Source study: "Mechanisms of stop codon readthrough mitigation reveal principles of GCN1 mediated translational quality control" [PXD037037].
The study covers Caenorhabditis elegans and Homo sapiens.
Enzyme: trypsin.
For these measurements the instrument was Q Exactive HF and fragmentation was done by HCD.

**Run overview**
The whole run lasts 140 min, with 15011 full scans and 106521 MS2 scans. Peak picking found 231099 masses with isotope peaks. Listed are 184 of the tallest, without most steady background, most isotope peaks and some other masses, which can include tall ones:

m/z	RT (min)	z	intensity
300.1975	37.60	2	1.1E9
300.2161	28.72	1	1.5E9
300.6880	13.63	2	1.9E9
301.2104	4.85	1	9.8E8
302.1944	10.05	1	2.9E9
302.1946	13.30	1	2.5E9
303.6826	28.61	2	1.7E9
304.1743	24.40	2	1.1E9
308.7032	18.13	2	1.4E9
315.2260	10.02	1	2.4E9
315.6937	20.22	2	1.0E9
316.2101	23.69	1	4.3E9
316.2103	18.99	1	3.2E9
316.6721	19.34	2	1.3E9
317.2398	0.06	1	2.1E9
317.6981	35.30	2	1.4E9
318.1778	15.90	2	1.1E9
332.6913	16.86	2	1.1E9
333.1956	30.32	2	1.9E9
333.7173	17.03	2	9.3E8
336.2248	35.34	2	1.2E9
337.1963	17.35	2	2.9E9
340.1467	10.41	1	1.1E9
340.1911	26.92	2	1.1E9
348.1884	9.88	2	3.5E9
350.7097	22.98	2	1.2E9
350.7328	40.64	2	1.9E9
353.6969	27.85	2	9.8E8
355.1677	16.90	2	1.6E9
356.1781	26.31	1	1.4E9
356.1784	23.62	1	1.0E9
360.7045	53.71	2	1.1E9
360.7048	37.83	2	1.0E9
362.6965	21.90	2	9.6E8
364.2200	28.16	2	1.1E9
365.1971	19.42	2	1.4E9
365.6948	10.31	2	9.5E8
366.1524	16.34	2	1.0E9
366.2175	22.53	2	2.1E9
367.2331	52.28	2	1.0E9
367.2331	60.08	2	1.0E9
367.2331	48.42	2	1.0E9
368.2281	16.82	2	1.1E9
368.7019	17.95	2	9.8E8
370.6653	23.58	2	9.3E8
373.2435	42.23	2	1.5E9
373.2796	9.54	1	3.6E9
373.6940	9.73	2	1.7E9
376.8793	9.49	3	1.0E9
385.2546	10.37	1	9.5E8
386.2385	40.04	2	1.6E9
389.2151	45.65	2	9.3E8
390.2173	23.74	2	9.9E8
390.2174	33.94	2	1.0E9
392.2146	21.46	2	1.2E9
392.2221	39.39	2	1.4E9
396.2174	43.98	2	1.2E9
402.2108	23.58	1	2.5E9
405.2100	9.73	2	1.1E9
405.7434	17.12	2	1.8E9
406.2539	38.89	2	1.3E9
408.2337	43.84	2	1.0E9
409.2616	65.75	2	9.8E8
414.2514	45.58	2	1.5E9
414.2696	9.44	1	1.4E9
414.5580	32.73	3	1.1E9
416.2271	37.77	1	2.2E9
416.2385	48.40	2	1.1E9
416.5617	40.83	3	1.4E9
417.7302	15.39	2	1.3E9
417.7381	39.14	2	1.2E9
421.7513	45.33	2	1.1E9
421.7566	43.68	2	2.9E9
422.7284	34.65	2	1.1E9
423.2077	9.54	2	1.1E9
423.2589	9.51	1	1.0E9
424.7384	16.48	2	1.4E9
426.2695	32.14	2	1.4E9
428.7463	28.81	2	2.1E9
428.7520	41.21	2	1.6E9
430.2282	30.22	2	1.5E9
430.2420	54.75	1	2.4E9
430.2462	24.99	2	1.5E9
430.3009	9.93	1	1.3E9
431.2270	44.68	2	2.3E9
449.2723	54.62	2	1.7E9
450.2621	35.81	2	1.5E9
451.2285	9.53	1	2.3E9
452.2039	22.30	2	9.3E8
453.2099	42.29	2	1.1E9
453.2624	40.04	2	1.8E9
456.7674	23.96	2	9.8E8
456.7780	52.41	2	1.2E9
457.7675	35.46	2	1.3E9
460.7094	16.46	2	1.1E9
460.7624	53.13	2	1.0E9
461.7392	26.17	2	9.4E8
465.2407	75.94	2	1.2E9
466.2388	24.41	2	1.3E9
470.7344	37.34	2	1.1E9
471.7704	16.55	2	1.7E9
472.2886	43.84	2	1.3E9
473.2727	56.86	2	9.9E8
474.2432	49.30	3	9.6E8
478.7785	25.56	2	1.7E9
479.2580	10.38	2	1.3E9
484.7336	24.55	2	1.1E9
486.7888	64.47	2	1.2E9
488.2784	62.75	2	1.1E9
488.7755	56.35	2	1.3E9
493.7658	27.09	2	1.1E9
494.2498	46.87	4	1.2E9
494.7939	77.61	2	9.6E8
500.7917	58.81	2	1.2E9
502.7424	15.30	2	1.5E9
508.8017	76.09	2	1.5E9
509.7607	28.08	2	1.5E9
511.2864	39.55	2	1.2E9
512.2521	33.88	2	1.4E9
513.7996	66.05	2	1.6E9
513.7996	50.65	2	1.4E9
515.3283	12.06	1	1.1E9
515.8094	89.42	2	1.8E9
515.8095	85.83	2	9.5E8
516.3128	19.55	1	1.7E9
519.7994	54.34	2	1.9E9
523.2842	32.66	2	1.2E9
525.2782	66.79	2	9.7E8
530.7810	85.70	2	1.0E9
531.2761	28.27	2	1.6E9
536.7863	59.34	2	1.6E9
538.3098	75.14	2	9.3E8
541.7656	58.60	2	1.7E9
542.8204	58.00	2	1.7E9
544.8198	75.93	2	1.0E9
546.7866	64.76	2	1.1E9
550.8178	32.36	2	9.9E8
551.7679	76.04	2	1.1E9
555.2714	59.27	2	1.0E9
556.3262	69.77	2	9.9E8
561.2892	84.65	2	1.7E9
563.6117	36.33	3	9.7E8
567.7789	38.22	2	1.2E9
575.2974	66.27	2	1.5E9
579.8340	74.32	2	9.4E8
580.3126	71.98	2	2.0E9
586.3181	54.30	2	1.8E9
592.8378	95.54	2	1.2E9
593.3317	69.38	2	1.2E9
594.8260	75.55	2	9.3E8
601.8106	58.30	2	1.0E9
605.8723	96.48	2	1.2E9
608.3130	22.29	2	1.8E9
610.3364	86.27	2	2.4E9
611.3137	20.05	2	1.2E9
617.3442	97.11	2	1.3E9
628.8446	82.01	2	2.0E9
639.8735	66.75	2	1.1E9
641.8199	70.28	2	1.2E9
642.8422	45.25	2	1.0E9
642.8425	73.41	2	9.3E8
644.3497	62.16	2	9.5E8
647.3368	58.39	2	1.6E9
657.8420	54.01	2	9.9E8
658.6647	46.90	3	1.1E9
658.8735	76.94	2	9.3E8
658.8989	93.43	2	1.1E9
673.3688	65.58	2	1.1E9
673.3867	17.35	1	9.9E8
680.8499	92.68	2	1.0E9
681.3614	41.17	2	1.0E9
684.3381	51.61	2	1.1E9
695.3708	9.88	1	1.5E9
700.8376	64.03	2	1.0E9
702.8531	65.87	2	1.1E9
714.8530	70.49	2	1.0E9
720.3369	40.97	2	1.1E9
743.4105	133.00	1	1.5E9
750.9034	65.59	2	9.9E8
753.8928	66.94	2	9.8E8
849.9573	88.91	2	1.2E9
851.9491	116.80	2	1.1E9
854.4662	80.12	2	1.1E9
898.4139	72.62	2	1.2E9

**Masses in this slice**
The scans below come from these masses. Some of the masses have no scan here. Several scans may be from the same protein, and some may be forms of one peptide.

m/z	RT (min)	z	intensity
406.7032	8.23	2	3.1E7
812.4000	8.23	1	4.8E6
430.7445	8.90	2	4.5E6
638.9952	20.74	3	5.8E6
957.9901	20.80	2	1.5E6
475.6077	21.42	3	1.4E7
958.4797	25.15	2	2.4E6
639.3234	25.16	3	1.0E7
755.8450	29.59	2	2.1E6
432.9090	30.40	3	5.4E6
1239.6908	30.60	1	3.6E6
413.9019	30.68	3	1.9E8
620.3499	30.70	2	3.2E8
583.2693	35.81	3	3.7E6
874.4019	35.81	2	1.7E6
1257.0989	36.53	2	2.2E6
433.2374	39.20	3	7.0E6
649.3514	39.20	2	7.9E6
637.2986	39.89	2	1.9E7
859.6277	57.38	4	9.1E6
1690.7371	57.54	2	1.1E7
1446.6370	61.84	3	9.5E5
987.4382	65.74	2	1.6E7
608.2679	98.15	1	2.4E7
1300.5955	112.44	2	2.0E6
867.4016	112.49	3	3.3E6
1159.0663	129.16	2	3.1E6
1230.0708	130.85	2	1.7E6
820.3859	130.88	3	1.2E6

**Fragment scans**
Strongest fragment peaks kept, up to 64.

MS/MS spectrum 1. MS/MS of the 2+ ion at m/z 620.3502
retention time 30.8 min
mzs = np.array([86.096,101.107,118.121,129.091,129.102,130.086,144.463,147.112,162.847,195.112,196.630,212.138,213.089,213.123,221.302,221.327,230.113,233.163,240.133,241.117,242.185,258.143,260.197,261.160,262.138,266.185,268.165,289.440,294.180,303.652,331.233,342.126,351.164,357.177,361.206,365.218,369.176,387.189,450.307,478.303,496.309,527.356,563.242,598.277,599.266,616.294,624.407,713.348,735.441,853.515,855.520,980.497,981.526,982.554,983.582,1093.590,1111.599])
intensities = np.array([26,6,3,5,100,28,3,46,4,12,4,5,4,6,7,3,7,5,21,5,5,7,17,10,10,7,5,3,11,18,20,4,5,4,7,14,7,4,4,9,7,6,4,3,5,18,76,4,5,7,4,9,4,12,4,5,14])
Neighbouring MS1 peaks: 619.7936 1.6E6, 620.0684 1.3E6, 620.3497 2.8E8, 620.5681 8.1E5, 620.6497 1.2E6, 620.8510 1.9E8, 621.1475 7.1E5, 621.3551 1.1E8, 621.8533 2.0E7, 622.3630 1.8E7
Putative peptide: KEETQPPVALK (very strong, 99%)
Peak assignments: Imm-L/I = 86.096; a1 = 101.107; y1-H2O = 129.102; y1-NH3 = 130.086; y1 = 147.112; int(PP) = 195.112; int(TQ) = 230.113; b2-H2O = 240.133; b2-NH3 = 241.117; y2-H2O = 242.185; b2 = 258.143; y2 = 260.197; int(PVA) = 268.165; int(PPV) = 294.180; y3 = 331.233; b6++ = 357.177; int(PPVA) = 365.218; b3-H2O = 369.176; b3 = 387.189; int(PPVAL) = 478.303; y5 = 527.356; b5-H2O = 598.277; b5-NH3 = 599.266; b5 = 616.294; y6 = 624.407; b6 = 713.348; y7-NH3 = 735.441; y8 = 853.515; b9 = 980.497; y9 = 982.554; b10 = 1093.590; y10 = 1111.599

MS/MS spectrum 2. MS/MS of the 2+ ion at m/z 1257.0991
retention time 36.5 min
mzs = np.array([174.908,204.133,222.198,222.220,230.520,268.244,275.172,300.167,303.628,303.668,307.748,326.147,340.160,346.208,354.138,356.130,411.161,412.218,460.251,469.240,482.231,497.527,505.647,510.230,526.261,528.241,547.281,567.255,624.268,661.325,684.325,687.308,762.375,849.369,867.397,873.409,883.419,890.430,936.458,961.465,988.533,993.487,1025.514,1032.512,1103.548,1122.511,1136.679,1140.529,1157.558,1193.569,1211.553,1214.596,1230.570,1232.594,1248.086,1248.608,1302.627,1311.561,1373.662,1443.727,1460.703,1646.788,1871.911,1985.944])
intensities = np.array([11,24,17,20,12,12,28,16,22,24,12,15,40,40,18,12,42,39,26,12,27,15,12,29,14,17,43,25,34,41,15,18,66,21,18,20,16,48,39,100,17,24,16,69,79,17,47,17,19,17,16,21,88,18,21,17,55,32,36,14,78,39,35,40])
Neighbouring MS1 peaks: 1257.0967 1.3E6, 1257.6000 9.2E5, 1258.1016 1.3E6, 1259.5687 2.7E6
Putative peptide: EAGGGGVGGPGAK[Carboxymethyl]SAAQAAAQTNSNAAGK (moderate, 75%)
Peak assignments: y2 = 204.133; y3 = 275.172; y4 = 346.208; b5-H2O = 354.138; b6-H2O = 411.161; int(PGAK[Carboxymethyl]) = 412.218; y5 = 460.251; b7-H2O = 510.230; b7 = 528.241; y6 = 547.281; b8-H2O = 567.255; b9-H2O = 624.268; y7 = 661.325; y8 = 762.375; b12-H2O = 849.369; b12 = 867.397; y9-NH3 = 873.409; y9 = 890.430; y20++ = 936.458; y10 = 961.465; y22++ = 993.487; y11 = 1032.512; y12 = 1103.548; b14-H2O = 1122.511; b14 = 1140.529; b15-H2O = 1193.569; b15 = 1211.553; y13-NH3 = 1214.596; precursor-H2O++ = 1248.086; precursor-NH3++ = 1248.608; y14 = 1302.627; y15 = 1373.662; y16 = 1460.703; y17 = 1646.788; y20 = 1871.911; y22 = 1985.944

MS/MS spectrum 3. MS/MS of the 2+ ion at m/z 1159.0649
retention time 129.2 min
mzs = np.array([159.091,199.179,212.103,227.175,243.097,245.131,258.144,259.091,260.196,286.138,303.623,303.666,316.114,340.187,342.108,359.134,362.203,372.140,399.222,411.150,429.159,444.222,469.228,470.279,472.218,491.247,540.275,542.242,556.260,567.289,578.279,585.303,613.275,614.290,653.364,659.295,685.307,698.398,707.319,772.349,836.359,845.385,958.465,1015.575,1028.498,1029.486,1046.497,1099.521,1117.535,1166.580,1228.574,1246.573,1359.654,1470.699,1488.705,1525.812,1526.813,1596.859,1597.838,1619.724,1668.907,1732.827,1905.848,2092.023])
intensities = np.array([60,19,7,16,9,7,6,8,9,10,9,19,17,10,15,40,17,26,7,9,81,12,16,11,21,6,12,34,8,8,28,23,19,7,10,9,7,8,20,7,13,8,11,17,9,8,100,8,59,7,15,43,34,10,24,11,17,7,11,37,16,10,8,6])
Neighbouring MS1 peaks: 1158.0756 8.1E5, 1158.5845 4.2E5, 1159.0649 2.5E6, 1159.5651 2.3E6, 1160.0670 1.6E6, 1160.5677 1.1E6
Putative peptide: LLWGDIMELEAPLEESESQK (very strong, 99%)
Peak assignments: Imm-W = 159.091; a2 = 199.179; b2 = 227.175; int(IM) = 245.131; y2-NH3 = 258.144; int(EE) = 259.091; int(GDI) = 286.138; int(PLE) = 340.187; int(WGD) = 359.134; y3 = 362.203; int(PLEE) = 469.228; b4 = 470.279; int(LWGD) = 472.218; y4 = 491.247; int(PLEES) = 556.260; b5-H2O = 567.289; y5 = 578.279; b5 = 585.303; int(PLEESE) = 685.307; b6 = 698.398; y6 = 707.319; y7 = 836.359; b8 = 958.465; y9-H2O = 1028.498; y9-NH3 = 1029.486; y9 = 1046.497; y10-H2O = 1099.521; y10 = 1117.535; y11-H2O = 1228.574; y11 = 1246.573; y12 = 1359.654; y13-H2O = 1470.699; y13 = 1488.705; y14 = 1619.724; y15 = 1732.827

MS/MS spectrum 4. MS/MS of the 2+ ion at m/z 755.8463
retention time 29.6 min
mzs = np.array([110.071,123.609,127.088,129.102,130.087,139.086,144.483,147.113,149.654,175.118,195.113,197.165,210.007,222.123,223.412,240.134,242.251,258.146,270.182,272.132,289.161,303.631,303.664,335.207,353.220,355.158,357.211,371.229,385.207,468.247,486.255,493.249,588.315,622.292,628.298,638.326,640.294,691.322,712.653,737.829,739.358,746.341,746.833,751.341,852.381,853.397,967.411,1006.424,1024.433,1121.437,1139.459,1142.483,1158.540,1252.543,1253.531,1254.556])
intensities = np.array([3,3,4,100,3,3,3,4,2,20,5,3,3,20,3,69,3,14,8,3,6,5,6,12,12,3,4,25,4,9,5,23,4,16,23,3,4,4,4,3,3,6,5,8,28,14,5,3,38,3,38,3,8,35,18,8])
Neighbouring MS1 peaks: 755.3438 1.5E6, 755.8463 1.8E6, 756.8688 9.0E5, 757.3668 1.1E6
Putative peptide: EKLN[Deamidated]GDTEEGFNR at M+1 (strong, 90%)
Peak assignments: y1 = 175.118; b2-H2O = 240.134; b2 = 258.146; y2-NH3 = 272.132; y2 = 289.161; b3-H2O = 353.220; int(KLN[Deamidated]) = 357.211; b3 = 371.229; b4-H2O = 468.247; b4 = 486.255; y4 = 493.249; y5 = 622.292; b6-H2O = 640.294; precursor-H2O++ = 746.341; precursor-NH3++ = 746.833; y6 = 751.341; y7 = 852.381; y8 = 967.411; y9-H2O = 1006.424; y9 = 1024.433; y10 = 1139.459; y11 = 1252.543

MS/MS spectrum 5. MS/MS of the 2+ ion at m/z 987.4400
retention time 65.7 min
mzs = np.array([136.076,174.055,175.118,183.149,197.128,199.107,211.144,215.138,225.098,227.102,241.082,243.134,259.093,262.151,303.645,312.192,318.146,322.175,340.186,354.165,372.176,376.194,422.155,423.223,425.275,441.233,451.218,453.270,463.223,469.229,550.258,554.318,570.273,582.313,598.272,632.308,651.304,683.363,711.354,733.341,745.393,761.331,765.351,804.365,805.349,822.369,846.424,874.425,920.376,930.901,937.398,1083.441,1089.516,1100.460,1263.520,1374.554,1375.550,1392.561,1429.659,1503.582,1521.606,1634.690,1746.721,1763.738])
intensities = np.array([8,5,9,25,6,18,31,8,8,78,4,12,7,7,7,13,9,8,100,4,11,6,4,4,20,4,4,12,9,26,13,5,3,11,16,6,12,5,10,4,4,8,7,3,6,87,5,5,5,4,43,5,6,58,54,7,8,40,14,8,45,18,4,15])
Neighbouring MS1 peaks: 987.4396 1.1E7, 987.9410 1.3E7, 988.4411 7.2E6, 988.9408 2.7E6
Putative peptide: LPEIEEYYDGNTSSNSR (very strong, 99%)
Peak assignments: Imm-Y = 136.076; y1 = 175.118; a2 = 183.149; int(PE-CO) = 199.107; b2 = 211.144; int(EI-CO) = 215.138; int(PE) = 227.102; int(EE-H2O) = 241.082; int(EI) = 243.134; int(EE) = 259.093; y2 = 262.151; a3 = 312.192; b3-H2O = 322.175; b3 = 340.186; int(EIE-H2O) = 354.165; int(EIE) = 372.176; y3 = 376.194; int(EEY) = 422.155; a4 = 425.275; b4 = 453.270; y4 = 463.223; int(PEIE) = 469.229; y5 = 550.258; a5 = 554.318; b5 = 582.313; int(PEIEE) = 598.272; y6 = 651.304; a6 = 683.363; b6 = 711.354; int(PEIEEY) = 761.331; y7 = 765.351; y8-H2O = 804.365; y8-NH3 = 805.349; y8 = 822.369; a7 = 846.424; b7 = 874.425; y9-NH3 = 920.376; y16++ = 930.901; y9 = 937.398; y10-NH3 = 1083.441; y10 = 1100.460; y11 = 1263.520; y12-H2O = 1374.554; y12-NH3 = 1375.550; y12 = 1392.561; y13 = 1521.606; y14 = 1634.690; y15-NH3 = 1746.721; y15 = 1763.738

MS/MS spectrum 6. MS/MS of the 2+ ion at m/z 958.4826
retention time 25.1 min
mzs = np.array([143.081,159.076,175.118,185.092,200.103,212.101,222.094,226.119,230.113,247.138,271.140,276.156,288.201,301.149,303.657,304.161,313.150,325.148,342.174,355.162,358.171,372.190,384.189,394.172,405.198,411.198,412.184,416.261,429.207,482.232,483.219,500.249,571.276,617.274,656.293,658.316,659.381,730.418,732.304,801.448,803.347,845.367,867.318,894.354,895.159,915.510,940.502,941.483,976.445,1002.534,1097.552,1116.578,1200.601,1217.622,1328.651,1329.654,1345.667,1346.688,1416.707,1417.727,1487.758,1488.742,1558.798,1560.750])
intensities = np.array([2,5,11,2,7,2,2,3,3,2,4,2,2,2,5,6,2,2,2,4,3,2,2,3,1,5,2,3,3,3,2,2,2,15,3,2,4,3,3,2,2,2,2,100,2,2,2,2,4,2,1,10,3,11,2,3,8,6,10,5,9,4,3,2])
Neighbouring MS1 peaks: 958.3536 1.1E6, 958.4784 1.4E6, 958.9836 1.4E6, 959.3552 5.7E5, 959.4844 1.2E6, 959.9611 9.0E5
Putative peptide: SAAQAAAQTNSNAAGK[Carboxymethyl]QLR (moderate, 75%)
Peak assignments: b2 = 159.076; y1 = 175.118; int(AAG) = 200.103; b3-H2O = 212.101; b3 = 230.113; int(AAQ) = 271.140; y2 = 288.201; int(AQT) = 301.149; int(AAQA) = 342.174; b4 = 358.171; int(GK[Carboxymethyl]Q) = 372.190; b5-H2O = 411.198; b5-NH3 = 412.184; y3 = 416.261; b5 = 429.207; b6-H2O = 482.232; b6-NH3 = 483.219; b6 = 500.249; b7 = 571.276; y5 = 659.381; y6 = 730.418; y7 = 801.448; y8 = 915.510; y9 = 1002.534; y10 = 1116.578; y11-NH3 = 1200.601; y11 = 1217.622; y12-NH3 = 1328.651; y12-NH3 13C = 1329.654; y12 = 1345.667; y13 = 1416.707; y14 = 1487.758; y15 = 1558.798

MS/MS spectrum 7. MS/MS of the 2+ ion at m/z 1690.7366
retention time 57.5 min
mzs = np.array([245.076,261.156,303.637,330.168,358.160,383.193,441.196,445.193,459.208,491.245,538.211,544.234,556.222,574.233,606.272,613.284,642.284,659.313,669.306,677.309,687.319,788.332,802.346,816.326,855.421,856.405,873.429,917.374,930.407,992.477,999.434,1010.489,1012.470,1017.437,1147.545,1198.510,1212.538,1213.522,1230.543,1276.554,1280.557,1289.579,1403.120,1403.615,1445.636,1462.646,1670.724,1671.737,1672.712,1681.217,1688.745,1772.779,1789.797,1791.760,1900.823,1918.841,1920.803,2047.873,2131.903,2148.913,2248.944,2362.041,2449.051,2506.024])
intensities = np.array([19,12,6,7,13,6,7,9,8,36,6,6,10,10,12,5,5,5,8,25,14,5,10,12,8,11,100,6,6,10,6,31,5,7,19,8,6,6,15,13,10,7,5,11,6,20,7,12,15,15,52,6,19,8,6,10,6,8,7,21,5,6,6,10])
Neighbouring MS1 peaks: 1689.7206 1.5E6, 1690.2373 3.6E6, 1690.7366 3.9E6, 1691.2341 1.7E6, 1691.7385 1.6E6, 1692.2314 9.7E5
Putative peptide: DELTDLDQSNVTEETPEGEEHHPVADTENK at M+2 (very strong, 99%)
Peak assignments: b2 = 245.076; y2 = 261.156; a3 = 330.168; b3 = 358.160; int(PVAD) = 383.193; b4-H2O = 441.196; int(TDLD) = 445.193; b4 = 459.208; y4 = 491.245; b5-H2O = 556.222; b5 = 574.233; y5 = 606.272; int(PVADTE) = 613.284; b6-H2O = 669.306; y6 = 677.309; b6 = 687.319; b7 = 802.346; y8-H2O = 855.421; y8-NH3 = 856.405; y8 = 873.429; b8 = 930.407; y9-H2O = 992.477; b9-H2O = 999.434; y9 = 1010.489; b9 = 1017.437; y10 = 1147.545; b11-H2O = 1212.538; b11-NH3 = 1213.522; b11 = 1230.543; y23-NH3++ = 1280.557; y25++ = 1403.120; y25++ 13C = 1403.615; y13-NH3 = 1445.636; y13 = 1462.646; y15-H2O = 1670.724; y15-NH3 = 1671.737; b15-H2O = 1672.712; precursor-NH3++ = 1681.217; y15 = 1688.745; y16-NH3 = 1772.779; y16 = 1789.797; y17-H2O = 1900.823; y17 = 1918.841; y18 = 2047.873; y19-NH3 = 2131.903; y19 = 2148.913; y21 = 2362.041; y22 = 2449.051; b22 = 2506.024

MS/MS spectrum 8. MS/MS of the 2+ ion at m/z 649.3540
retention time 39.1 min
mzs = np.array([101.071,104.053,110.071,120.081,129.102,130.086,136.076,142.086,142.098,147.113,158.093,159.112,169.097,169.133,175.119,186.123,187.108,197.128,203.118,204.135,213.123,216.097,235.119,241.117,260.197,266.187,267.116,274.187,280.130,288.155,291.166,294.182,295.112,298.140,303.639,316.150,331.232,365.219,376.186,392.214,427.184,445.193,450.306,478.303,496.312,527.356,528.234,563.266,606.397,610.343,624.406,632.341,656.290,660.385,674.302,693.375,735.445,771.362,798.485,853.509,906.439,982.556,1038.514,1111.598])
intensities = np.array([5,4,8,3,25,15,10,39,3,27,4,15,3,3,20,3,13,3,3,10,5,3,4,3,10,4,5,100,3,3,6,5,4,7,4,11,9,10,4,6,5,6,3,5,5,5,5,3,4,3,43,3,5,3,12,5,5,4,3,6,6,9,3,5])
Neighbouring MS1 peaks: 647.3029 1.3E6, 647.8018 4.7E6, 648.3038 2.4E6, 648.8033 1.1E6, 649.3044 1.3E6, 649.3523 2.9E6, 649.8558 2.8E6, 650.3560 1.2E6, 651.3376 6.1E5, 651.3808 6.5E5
Compared with scan 1, this peptide measures about 58.01 Da heavier. Shared peaks include scan 1's y1, y2, y3, y5, y6, y8, y9 and y10. Moved by the same mass: that scan's b2 to 316.150, b3 to 445.193, b5 to 674.302, b9 to 1038.514.
Putative peptide: K[Carboxymethyl]EETQPPVALK (moderate, 75%)
Peak assignments: Imm-Q = 101.071; y1-H2O = 129.102; y1-NH3 = 130.086; y1 = 147.113; a1 = 159.112; y2 = 260.197; a2 = 288.155; int(PPV) = 294.182; b2-H2O = 298.140; b2 = 316.150; y3 = 331.232; int(PPVA) = 365.219; b3-H2O = 427.184; b3 = 445.193; int(PPVAL) = 478.303; y5 = 527.356; b4-H2O = 528.234; y6 = 624.406; b5-H2O = 656.290; b5 = 674.302; y7-NH3 = 735.445; y8 = 853.509; y9 = 982.556; b9 = 1038.514; y10 = 1111.598

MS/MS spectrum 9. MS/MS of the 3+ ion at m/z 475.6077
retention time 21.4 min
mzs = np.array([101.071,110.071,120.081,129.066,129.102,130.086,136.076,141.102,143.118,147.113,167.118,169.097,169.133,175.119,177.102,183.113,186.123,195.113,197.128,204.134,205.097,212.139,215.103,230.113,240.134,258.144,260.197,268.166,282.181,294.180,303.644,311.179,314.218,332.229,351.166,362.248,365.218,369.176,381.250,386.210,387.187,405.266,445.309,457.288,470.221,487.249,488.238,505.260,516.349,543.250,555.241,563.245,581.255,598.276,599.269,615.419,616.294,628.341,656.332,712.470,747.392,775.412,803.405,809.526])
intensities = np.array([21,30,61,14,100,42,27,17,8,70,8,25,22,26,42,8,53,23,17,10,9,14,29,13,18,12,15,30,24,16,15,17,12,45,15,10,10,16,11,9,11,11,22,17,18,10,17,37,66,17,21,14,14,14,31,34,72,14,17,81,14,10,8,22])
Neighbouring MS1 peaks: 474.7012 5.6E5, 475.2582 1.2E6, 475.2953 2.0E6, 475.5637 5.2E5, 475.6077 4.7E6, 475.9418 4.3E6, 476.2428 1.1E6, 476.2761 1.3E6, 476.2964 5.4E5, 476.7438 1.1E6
Relative to scan 1, this peptide measures about 185.12 Da heavier. Shared peaks include that scan's b2, b3, b5 and y1. Shifted by that mass: scan 1's y2 to 445.309 (y3 here), y3 to 516.349 (y4 here), y5 to 712.470 (y6 here), y6 to 809.526 (y7 here).
Putative peptide: KEETQPPVALK[Carbamidomethyl]K (moderate, 70%)
Peak assignments: Imm-Q = 101.071; y1-H2O = 129.102; y1-NH3 = 130.086; y1 = 147.113; b2-H2O = 240.134; b2 = 258.144; int(PVA) = 268.166; int(PPV) = 294.180; y2-H2O = 314.218; y2 = 332.229; int(PPVA) = 365.218; b3-H2O = 369.176; int(PVAL) = 381.250; b3 = 387.187; y7++ = 405.266; y3 = 445.309; b4-H2O = 470.221; b4 = 488.238; y4 = 516.349; b5-H2O = 598.276; b5-NH3 = 599.269; y5 = 615.419; b5 = 616.294; y6 = 712.470; y7 = 809.526

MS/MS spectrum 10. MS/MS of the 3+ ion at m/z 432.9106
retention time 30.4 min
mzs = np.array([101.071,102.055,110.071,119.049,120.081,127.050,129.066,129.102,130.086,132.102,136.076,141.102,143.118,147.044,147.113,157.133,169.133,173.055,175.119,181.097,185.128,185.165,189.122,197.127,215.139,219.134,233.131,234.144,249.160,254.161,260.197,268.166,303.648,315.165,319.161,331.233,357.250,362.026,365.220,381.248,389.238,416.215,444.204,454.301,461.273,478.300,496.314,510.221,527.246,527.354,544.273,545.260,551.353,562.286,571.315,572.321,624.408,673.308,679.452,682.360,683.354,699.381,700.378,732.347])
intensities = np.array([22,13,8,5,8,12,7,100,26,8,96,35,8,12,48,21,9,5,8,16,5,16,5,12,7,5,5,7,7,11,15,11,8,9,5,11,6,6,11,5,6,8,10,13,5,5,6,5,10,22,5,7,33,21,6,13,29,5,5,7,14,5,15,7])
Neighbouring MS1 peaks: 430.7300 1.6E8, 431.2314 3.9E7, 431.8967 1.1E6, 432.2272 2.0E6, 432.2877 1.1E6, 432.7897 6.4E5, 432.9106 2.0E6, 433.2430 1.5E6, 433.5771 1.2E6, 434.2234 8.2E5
Compared with scan 1, this peptide measures about 57.02 Da heavier. Recurring here: that scan's y1, y2, y3, y5 and y6. Moved by the same mass: that scan's b2 to 315.165, b3 to 444.204, b5 to 673.308.
Putative peptide: K[Carbamidomethyl]EETQPPVALK (weak, 60%) / KE[Carbamidomethyl]ETQPPVALK (very weak, 10%) / [Carbamidomethyl]-KEETQPPVALK (very weak, 5%)
The doubt is over which residue is modified.
Peak assignments under the best match: Imm-Q = 101.071; Imm-E = 102.055; y1-H2O = 129.102; y1-NH3 = 130.086; y1 = 147.113; y2 = 260.197; int(PVA) = 268.166; b2 = 315.165; y3 = 331.233; int(PPVA) = 365.220; int(PVAL) = 381.248; a3 = 416.215; b3 = 444.204; int(PPVAL) = 478.300; b4-H2O = 527.246; y5 = 527.354; b4 = 545.260; y6 = 624.408; b5 = 673.308

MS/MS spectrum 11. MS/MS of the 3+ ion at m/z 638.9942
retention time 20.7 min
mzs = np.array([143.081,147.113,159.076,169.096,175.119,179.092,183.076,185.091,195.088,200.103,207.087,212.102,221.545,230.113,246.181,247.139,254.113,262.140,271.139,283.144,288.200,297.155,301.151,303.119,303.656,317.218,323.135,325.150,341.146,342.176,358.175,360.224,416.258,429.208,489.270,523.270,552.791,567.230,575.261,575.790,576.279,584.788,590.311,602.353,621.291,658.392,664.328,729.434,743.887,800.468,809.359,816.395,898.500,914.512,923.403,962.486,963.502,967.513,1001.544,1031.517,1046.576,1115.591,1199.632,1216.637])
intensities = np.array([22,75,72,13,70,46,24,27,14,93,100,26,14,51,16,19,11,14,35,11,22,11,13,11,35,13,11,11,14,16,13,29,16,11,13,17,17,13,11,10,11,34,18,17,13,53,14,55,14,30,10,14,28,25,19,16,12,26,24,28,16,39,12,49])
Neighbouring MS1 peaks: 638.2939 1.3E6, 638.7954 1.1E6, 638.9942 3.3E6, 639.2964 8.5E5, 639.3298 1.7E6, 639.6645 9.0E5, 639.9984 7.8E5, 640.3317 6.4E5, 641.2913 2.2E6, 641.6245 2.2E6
Putative peptide: SAAQAAAQTNSNAAGK[Carbamidomethyl]QLR (moderate, 75%)
Peak assignments: b2 = 159.076; y1 = 175.119; int(AAG) = 200.103; b3-H2O = 212.102; b3 = 230.113; int(AAQ) = 271.139; y2 = 288.200; int(AQT) = 301.151; b4-NH3 = 341.146; int(AAQA) = 342.176; b4 = 358.175; y3 = 416.258; b5 = 429.208; y5 = 658.392; y12-NH3++ = 664.328; y6 = 729.434; y14++ = 743.887; y7 = 800.468; y8 = 914.512; y9 = 1001.544; y10 = 1115.591; y11 = 1216.637

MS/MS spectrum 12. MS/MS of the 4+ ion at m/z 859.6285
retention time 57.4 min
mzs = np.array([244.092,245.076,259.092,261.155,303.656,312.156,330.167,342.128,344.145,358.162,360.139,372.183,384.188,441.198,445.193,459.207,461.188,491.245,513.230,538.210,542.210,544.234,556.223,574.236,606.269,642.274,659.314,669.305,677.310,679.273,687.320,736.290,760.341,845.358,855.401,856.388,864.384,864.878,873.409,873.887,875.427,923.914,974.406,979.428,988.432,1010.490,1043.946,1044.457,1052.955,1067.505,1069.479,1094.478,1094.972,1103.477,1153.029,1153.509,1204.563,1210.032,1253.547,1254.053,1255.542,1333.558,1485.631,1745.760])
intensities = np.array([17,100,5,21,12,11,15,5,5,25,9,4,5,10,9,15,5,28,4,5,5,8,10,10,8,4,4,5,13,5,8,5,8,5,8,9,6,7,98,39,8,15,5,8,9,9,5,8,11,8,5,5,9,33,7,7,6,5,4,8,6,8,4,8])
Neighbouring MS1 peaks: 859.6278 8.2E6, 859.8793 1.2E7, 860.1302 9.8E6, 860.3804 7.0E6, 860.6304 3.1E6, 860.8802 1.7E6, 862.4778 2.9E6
Putative peptide: DELTDLDQSNVTEETPEGEEH[Carbamidomethyl]HPVADTENK (weak, 40%) / DELTDLDQSNVTEETPEGEEHH[Carbamidomethyl]PVADTENK (very weak, 30%)
The doubt is over which residue is modified.
Peak assignments under the best match: int(DQ) = 244.092; b2 = 245.076; int(EE) = 259.092; y2 = 261.155; a3 = 330.167; int(TEE-H2O) = 342.128; int(DLD) = 344.145; b3 = 358.162; int(TEE) = 360.139; y3-H2O = 372.183; b4-H2O = 441.198; int(TDLD) = 445.193; b4 = 459.207; int(EH[Carbamidomethyl]H) = 461.188; y4 = 491.245; int(PEGEE) = 542.210; b5-H2O = 556.223; b5 = 574.236; y5 = 606.269; b6-H2O = 669.305; y6 = 677.310; b6 = 687.320; int(PEGEEH[Carbamidomethyl]) = 736.290; y13++ = 760.341; y15-H2O++ = 864.384; y15-NH3++ = 864.878; y16++ = 923.914; y17-H2O++ = 979.428; y17++ = 988.432; y9 = 1010.490; y18-H2O++ = 1043.946; y18++ = 1052.955; y19-H2O++ = 1094.478; y19-NH3++ = 1094.972; y19++ = 1103.477; y10 = 1204.563; y21++ = 1210.032; y22++ = 1253.547; y22++ 13C = 1254.053; y15 = 1745.760

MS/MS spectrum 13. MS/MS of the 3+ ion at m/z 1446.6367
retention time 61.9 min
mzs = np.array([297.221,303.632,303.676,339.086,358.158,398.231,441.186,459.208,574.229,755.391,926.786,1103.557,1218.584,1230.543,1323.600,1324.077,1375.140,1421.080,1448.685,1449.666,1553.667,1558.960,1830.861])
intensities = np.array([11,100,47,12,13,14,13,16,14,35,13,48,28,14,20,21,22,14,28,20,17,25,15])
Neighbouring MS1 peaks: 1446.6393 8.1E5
Putative peptide: DELTDLDQSNVTEETPEGEEHHPVADTENKEN[Deamidated]EVEEVK at M+2 (very weak, 30%) / DELTDLDQSNVTEETPEGEEHHPVADTEN[Deamidated]KENEVEEVK at M+2 (very weak, 30%)
Peak assignments under the best match: b3 = 358.158; b4 = 459.208; b5 = 574.229; y10 = 1218.584; b11 = 1230.543; y23++ = 1323.600; y12 = 1448.685; y27++ = 1553.667; y16 = 1830.861

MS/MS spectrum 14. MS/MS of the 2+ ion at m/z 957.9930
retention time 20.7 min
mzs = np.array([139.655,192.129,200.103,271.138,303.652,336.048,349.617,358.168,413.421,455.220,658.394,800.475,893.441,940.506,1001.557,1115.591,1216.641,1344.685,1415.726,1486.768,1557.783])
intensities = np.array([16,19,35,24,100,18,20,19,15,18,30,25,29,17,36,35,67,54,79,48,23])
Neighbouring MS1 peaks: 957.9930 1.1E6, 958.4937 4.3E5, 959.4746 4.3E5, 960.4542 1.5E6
Putative peptide: SAAQAAAQTNSNAAGK[Carbamidomethyl]QLR (moderate, 70%)
Peak assignments: int(AQ) = 200.103; int(AAQ) = 271.138; b4 = 358.168; y5 = 658.394; y7 = 800.475; y9 = 1001.557; y10 = 1115.591; y11 = 1216.641; y12 = 1344.685; y13 = 1415.726; y14 = 1486.768; y15 = 1557.783

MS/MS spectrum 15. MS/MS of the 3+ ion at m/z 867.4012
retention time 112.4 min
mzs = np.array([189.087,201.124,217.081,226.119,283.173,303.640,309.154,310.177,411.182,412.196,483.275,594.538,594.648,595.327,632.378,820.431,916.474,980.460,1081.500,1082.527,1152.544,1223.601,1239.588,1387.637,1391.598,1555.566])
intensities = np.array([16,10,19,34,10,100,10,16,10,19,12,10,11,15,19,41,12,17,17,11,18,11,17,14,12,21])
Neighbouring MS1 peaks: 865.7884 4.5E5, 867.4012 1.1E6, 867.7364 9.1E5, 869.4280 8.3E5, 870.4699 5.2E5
Putative peptide: TDSEDNPQTLLFSATC[Carbamidomethyl]PQWVYK (strong, 90%)
Peak assignments: a2 = 189.087; b2 = 217.081; y2 = 310.177; int(PQW) = 412.196; y4 = 595.327; y6 = 820.431; y7 = 980.460; y8 = 1081.500; y9 = 1152.544; y10 = 1239.588

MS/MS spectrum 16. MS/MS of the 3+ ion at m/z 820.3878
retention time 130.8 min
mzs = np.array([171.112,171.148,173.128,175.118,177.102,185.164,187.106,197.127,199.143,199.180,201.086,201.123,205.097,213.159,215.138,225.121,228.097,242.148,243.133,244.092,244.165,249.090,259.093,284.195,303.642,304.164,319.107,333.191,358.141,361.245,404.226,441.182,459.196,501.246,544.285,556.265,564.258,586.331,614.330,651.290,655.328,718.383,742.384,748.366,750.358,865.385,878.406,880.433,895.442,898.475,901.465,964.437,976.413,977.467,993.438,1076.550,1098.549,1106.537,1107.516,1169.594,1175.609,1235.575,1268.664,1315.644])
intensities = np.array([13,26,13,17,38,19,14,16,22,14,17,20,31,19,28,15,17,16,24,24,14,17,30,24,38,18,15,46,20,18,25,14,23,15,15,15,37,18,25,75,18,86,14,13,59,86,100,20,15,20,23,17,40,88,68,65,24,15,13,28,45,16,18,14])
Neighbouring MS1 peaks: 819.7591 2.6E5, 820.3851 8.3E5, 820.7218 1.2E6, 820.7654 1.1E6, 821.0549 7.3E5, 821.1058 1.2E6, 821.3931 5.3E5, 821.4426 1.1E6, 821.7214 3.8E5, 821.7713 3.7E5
Putative peptide: GFVTM[Oxidation]TLESLEEIQDVSC[Carbamidomethyl]AWK (very strong, 99%)
Peak assignments: a2 = 177.102; b2 = 205.097; b3 = 304.164; int(SC[Carbamidomethyl]A) = 319.107; y2 = 333.191; y3 = 404.226; y4 = 564.258; y5 = 651.290; b7-H2O = 748.366; y6 = 750.358; y7 = 865.385; b9-H2O = 964.437; y8-NH3 = 976.413; y8 = 993.438; y9 = 1106.537; y10 = 1235.575

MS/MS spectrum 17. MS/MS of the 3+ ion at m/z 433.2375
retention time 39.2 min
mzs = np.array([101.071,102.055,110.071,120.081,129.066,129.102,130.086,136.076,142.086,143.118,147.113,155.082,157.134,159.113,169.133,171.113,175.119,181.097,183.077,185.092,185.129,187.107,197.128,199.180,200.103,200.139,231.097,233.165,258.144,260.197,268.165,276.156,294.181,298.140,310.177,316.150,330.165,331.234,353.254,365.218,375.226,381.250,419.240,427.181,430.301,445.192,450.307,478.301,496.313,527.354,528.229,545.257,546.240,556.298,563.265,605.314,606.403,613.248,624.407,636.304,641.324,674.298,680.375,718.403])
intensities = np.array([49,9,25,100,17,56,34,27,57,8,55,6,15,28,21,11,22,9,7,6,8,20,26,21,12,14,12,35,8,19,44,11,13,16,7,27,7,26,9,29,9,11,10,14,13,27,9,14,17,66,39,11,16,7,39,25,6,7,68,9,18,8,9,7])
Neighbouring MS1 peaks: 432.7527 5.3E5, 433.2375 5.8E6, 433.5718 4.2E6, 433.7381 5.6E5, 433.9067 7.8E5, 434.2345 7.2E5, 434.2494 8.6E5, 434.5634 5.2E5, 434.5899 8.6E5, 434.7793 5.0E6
Against scan 1, this peptide measures about 58.00 Da heavier. Recurring here: that scan's y1, y2, y3, y5 and y6. Moved by the same mass: that scan's b2 to 316.150, b3 to 445.192, b5 to 674.298.
Putative peptide: K[Carboxymethyl]EETQPPVALK (moderate, 75%)
Peak assignments: Imm-Q = 101.071; Imm-E = 102.055; y1-H2O = 129.102; y1-NH3 = 130.086; y1 = 147.113; a1 = 159.113; y2 = 260.197; int(PVA) = 268.165; int(PPV) = 294.181; b2-H2O = 298.140; b2 = 316.150; y3 = 331.234; int(PPVA) = 365.218; int(PVAL) = 381.250; b3-H2O = 427.181; y4 = 430.301; b3 = 445.192; int(PPVAL) = 478.301; y5 = 527.354; b4-H2O = 528.229; b4 = 546.240; y10++ = 556.298; y6 = 624.407; b5 = 674.298

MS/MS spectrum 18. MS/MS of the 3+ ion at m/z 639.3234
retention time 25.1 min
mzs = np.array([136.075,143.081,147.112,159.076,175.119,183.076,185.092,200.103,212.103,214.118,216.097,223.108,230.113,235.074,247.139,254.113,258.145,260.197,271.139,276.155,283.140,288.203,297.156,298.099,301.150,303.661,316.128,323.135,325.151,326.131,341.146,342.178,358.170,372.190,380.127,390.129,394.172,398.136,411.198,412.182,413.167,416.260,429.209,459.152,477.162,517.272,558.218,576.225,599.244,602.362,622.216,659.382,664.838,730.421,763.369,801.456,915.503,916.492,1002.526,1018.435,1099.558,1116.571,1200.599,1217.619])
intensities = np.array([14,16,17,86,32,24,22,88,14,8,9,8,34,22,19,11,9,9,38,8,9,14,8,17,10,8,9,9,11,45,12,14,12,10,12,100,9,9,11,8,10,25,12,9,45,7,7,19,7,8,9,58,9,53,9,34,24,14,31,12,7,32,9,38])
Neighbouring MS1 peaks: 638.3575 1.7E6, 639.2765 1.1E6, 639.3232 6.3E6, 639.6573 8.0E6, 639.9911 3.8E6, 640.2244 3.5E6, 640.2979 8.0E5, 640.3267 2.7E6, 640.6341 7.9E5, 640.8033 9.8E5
Putative peptide: SAAQAAAQTNSNAAGK[Carboxymethyl]QLR (moderate, 75%)
Peak assignments: int(AA) = 143.081; b2 = 159.076; y1 = 175.119; int(AQ) = 200.103; b3-H2O = 212.103; int(AAA) = 214.118; int(TN) = 216.097; b3 = 230.113; int(AAQ) = 271.139; int(AQT-H2O) = 283.140; y2 = 288.203; int(AQT) = 301.150; b4-NH3 = 341.146; int(AAQA) = 342.178; b4 = 358.170; int(GK[Carboxymethyl]Q) = 372.190; b5-H2O = 411.198; b5-NH3 = 412.182; y3 = 416.260; b5 = 429.209; y4 = 602.362; y5 = 659.382; y12-NH3++ = 664.838; y6 = 730.421; y7 = 801.456; y8 = 915.503; y9 = 1002.526; y10-NH3 = 1099.558; y10 = 1116.571; y11-NH3 = 1200.599; y11 = 1217.619

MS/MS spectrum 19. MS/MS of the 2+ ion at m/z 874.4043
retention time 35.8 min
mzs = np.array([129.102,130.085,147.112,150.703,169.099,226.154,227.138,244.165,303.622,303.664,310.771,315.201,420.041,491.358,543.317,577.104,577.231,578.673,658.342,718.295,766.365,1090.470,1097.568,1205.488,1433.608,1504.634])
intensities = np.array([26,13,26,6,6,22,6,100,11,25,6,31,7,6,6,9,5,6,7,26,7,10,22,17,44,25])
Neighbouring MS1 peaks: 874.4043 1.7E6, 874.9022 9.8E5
Putative peptide: SETREN[Deamidated]GVTDDLDAPK (strong, 85%)
Peak assignments: y1-H2O = 129.102; y1-NH3 = 130.085; y1 = 147.112; int(AP) = 169.099; y2-H2O = 226.154; y2-NH3 = 227.138; y2 = 244.165; y3 = 315.201; y5 = 543.317; y6 = 658.342; b6 = 718.295; y14++ = 766.365; b10 = 1090.470; b11 = 1205.488; b13 = 1433.608; b14 = 1504.634

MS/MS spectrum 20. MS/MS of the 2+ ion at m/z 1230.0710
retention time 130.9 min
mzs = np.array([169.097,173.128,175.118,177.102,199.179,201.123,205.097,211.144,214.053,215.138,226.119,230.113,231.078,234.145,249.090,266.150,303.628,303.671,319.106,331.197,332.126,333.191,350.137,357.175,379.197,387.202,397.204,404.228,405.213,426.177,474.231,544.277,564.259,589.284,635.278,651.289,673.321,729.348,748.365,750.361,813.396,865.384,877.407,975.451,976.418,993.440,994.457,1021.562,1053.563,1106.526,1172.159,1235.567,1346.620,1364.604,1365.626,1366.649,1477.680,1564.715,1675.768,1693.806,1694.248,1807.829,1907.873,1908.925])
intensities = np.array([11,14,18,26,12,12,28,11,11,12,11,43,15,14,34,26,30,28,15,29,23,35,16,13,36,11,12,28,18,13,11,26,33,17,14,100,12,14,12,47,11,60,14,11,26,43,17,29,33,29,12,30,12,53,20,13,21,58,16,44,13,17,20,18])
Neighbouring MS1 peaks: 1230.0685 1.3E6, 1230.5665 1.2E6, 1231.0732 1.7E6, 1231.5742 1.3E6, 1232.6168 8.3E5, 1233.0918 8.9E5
The same neutral mass as scan 16, in a different charge state and at about the same time. Recurring here: that scan's y3, y4, y5, y6, y7, y8, y9 and y10.
Putative peptide: GFVTM[Oxidation]TLESLEEIQDVSC[Carbamidomethyl]AWK (very strong, 99%)
Peak assignments: int(VT-CO) = 173.128; a2 = 177.102; int(VT) = 201.123; b2 = 205.097; int(TL) = 215.138; int(TM[Oxidation]-H2O) = 231.078; int(TM[Oxidation]) = 249.090; int(SC[Carbamidomethyl]A) = 319.106; int(TM[Oxidation]T-H2O) = 332.126; y2 = 333.191; int(TM[Oxidation]T) = 350.137; int(IQD) = 357.175; b4-H2O = 387.202; y3 = 404.228; b4 = 405.213; y4 = 564.259; b6-H2O = 635.278; y5 = 651.289; b7-H2O = 748.365; y6 = 750.361; y7 = 865.384; b8-H2O = 877.407; y8-NH3 = 976.418; y8 = 993.440; y9 = 1106.526; y10 = 1235.567; y11-H2O = 1346.620; y11 = 1364.604; y12 = 1477.680; y13 = 1564.715; y14-H2O = 1675.768; y16 = 1907.873

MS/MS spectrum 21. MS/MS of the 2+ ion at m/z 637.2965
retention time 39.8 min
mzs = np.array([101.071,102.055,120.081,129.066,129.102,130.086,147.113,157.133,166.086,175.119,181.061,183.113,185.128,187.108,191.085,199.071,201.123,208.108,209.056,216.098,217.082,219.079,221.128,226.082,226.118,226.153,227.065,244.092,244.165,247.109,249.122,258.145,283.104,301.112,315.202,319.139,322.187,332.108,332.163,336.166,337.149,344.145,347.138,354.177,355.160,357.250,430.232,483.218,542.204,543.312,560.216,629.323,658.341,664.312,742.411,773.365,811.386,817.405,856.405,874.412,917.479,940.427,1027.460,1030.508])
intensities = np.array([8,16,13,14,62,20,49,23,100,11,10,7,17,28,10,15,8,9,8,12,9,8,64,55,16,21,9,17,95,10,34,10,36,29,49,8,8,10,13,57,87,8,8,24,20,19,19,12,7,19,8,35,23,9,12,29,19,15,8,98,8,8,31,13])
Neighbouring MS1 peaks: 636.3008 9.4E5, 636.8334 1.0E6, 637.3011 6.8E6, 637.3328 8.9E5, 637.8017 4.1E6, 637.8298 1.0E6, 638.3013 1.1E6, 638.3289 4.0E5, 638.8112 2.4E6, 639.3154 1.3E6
Compared with scan 19, this peptide measures about 474.22 Da lighter. The peaks in common include that scan's y1, y2, y3, y5 and y6.
Putative peptide: ENGVTDDLDAPK (very strong, 99%)
Peak assignments: a1 = 102.055; y1-H2O = 129.102; y1-NH3 = 130.086; y1 = 147.113; a2 = 216.098; b2-H2O = 226.082; y2-H2O = 226.153; b2-NH3 = 227.065; b2 = 244.092; y2 = 244.165; int(GVT) = 258.145; b3-H2O = 283.104; b3 = 301.112; y3 = 315.202; int(TDD) = 332.108; int(DDL) = 344.145; y4 = 430.232; b5-H2O = 483.218; y5 = 543.312; y6 = 658.341; y7 = 773.365; y8-H2O = 856.405; y8 = 874.412; y10 = 1030.508

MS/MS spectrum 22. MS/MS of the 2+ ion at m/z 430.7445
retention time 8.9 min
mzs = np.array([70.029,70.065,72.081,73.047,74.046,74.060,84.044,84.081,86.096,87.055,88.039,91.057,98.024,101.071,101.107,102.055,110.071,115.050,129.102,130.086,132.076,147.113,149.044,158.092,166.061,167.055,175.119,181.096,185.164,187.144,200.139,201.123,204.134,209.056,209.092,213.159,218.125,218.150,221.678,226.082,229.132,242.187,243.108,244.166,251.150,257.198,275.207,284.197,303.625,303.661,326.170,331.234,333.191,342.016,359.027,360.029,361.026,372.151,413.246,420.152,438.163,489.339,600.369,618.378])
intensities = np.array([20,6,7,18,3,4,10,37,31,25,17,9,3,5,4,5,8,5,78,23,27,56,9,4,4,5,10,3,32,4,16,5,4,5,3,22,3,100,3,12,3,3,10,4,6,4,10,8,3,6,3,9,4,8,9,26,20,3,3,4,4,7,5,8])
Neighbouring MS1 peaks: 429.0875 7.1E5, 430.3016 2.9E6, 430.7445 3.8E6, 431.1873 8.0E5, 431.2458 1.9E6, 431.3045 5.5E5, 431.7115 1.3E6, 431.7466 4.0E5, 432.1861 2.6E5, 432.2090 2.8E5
Putative peptide: NQETIKK (strong, 95%)
Peak assignments: Imm-T = 74.060; Imm-E-H2O = 84.044; Imm-K-NH3 = 84.081; Imm-L/I = 86.096; a1 = 87.055; Imm-Q = 101.071; Imm-K = 101.107; Imm-E = 102.055; y1-H2O = 129.102; y1-NH3 = 130.086; y1 = 147.113; b2-NH3 = 226.082; b2 = 243.108; y2-H2O = 257.198; y2 = 275.207; b3 = 372.151; y4 = 489.339; y5-H2O = 600.369; y5 = 618.378

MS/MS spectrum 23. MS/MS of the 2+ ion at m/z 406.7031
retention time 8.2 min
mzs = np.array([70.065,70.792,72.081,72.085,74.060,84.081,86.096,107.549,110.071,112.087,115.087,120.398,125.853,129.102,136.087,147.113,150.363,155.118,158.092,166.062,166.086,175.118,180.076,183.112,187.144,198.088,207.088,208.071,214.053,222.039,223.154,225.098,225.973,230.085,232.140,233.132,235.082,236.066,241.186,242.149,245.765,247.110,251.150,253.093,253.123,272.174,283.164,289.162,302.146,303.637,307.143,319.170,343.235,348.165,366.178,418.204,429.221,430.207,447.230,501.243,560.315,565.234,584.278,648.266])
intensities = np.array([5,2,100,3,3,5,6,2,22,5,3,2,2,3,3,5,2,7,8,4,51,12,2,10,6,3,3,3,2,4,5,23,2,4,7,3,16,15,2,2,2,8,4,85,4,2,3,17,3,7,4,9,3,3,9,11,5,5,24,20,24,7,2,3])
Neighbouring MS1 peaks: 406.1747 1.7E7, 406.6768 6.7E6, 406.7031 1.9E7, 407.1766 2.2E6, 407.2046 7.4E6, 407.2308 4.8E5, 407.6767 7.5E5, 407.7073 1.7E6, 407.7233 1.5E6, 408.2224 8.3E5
Putative peptide: DHLQSGR (very strong, 99%)
Peak assignments: Imm-L/I = 86.096; Imm-H = 110.071; Imm-R-NH3 = 112.087; y1-NH3 = 158.092; y1 = 175.118; int(HL-CO) = 223.154; a2 = 225.098; y2 = 232.140; b2-H2O = 235.082; int(LQ) = 242.149; int(HL) = 251.150; b2 = 253.093; y3-NH3 = 302.146; y3 = 319.170; b3-H2O = 348.165; b3 = 366.178; y4-H2O = 429.221; y4-NH3 = 430.207; y4 = 447.230; y5 = 560.315

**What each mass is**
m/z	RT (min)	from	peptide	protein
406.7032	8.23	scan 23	DHLQSGR	DDX50
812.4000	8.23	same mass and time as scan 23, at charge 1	DHLQSGR	DDX50
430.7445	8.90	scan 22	NQETIKK	DDX50
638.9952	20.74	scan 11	SAAQAAAQTNSNAAGK[Carbamidomethyl]QLR (uncertain)	SERBP1, if the peptide is right
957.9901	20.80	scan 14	SAAQAAAQTNSNAAGK[Carbamidomethyl]QLR (uncertain)	SERBP1, if the peptide is right
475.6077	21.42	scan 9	KEETQPPVALK[Carbamidomethyl]K (uncertain)	SERBP1, if the peptide is right
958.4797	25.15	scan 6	SAAQAAAQTNSNAAGK[Carboxymethyl]QLR (uncertain)	SERBP1, if the peptide is right
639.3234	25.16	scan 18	SAAQAAAQTNSNAAGK[Carboxymethyl]QLR (uncertain)	SERBP1, if the peptide is right
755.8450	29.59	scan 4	EKLN[Deamidated]GDTEEGFNR at M+1	DDX50
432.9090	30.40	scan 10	K[Carbamidomethyl]EETQPPVALK (uncertain)	SERBP1, if the peptide is right
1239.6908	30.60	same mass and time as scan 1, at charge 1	KEETQPPVALK	SERBP1
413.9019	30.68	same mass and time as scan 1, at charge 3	KEETQPPVALK	SERBP1
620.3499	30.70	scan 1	KEETQPPVALK	SERBP1
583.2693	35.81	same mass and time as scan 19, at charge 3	SETREN[Deamidated]GVTDDLDAPK	DDX50
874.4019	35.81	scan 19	SETREN[Deamidated]GVTDDLDAPK	DDX50
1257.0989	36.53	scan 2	EAGGGGVGGPGAK[Carboxymethyl]SAAQAAAQTNSNAAGK (uncertain)	SERBP1, if the peptide is right
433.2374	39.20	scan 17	K[Carboxymethyl]EETQPPVALK (uncertain)	SERBP1, if the peptide is right
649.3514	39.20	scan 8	K[Carboxymethyl]EETQPPVALK (uncertain)	SERBP1, if the peptide is right
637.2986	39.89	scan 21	ENGVTDDLDAPK	DDX50
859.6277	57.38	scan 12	DELTDLDQSNVTEETPEGEEH[Carbamidomethyl]HPVADTENK (only a guess)	a variant or close relative of SERBP1, if the peptide is right
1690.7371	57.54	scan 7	DELTDLDQSNVTEETPEGEEHHPVADTENK at M+2	a variant or close relative of SERBP1
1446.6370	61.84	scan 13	DELTDLDQSNVTEETPEGEEHHPVADTENKEN[Deamidated]EVEEVK at M+2 (only a guess)	a variant or close relative of SERBP1, if the peptide is right
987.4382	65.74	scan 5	LPEIEEYYDGNTSSNSR	DDX50
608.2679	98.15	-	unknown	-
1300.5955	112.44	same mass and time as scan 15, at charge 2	TDSEDNPQTLLFSATC[Carbamidomethyl]PQWVYK	DDX50
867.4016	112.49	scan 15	TDSEDNPQTLLFSATC[Carbamidomethyl]PQWVYK	DDX50
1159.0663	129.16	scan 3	LLWGDIMELEAPLEESESQK	DDX50
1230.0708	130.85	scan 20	GFVTM[Oxidation]TLESLEEIQDVSC[Carbamidomethyl]AWK	DDX50
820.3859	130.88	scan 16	GFVTM[Oxidation]TLESLEEIQDVSC[Carbamidomethyl]AWK	DDX50

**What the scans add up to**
- Scans 1 and 7: 2 peptides of SERPINE1 mRNA-binding protein 1 (SERBP1, Q8NC51, Homo sapiens) or of its close relatives. Scans 2, 6, 8, 9, 10, 11, 12, 13, 14, 17 and 18 may belong here too.
- Scans 3, 4, 5, 15, 16, 19, 20, 21, 22 and 23: 9 peptides of ATP-dependent RNA helicase DDX50 (DDX50, Q9BQ39, Homo sapiens). These scans cover residues 5-24, 45-60, 68-80, 202-208, 272-278, 314-335, 586-606 and 661-677 of its 737 residues.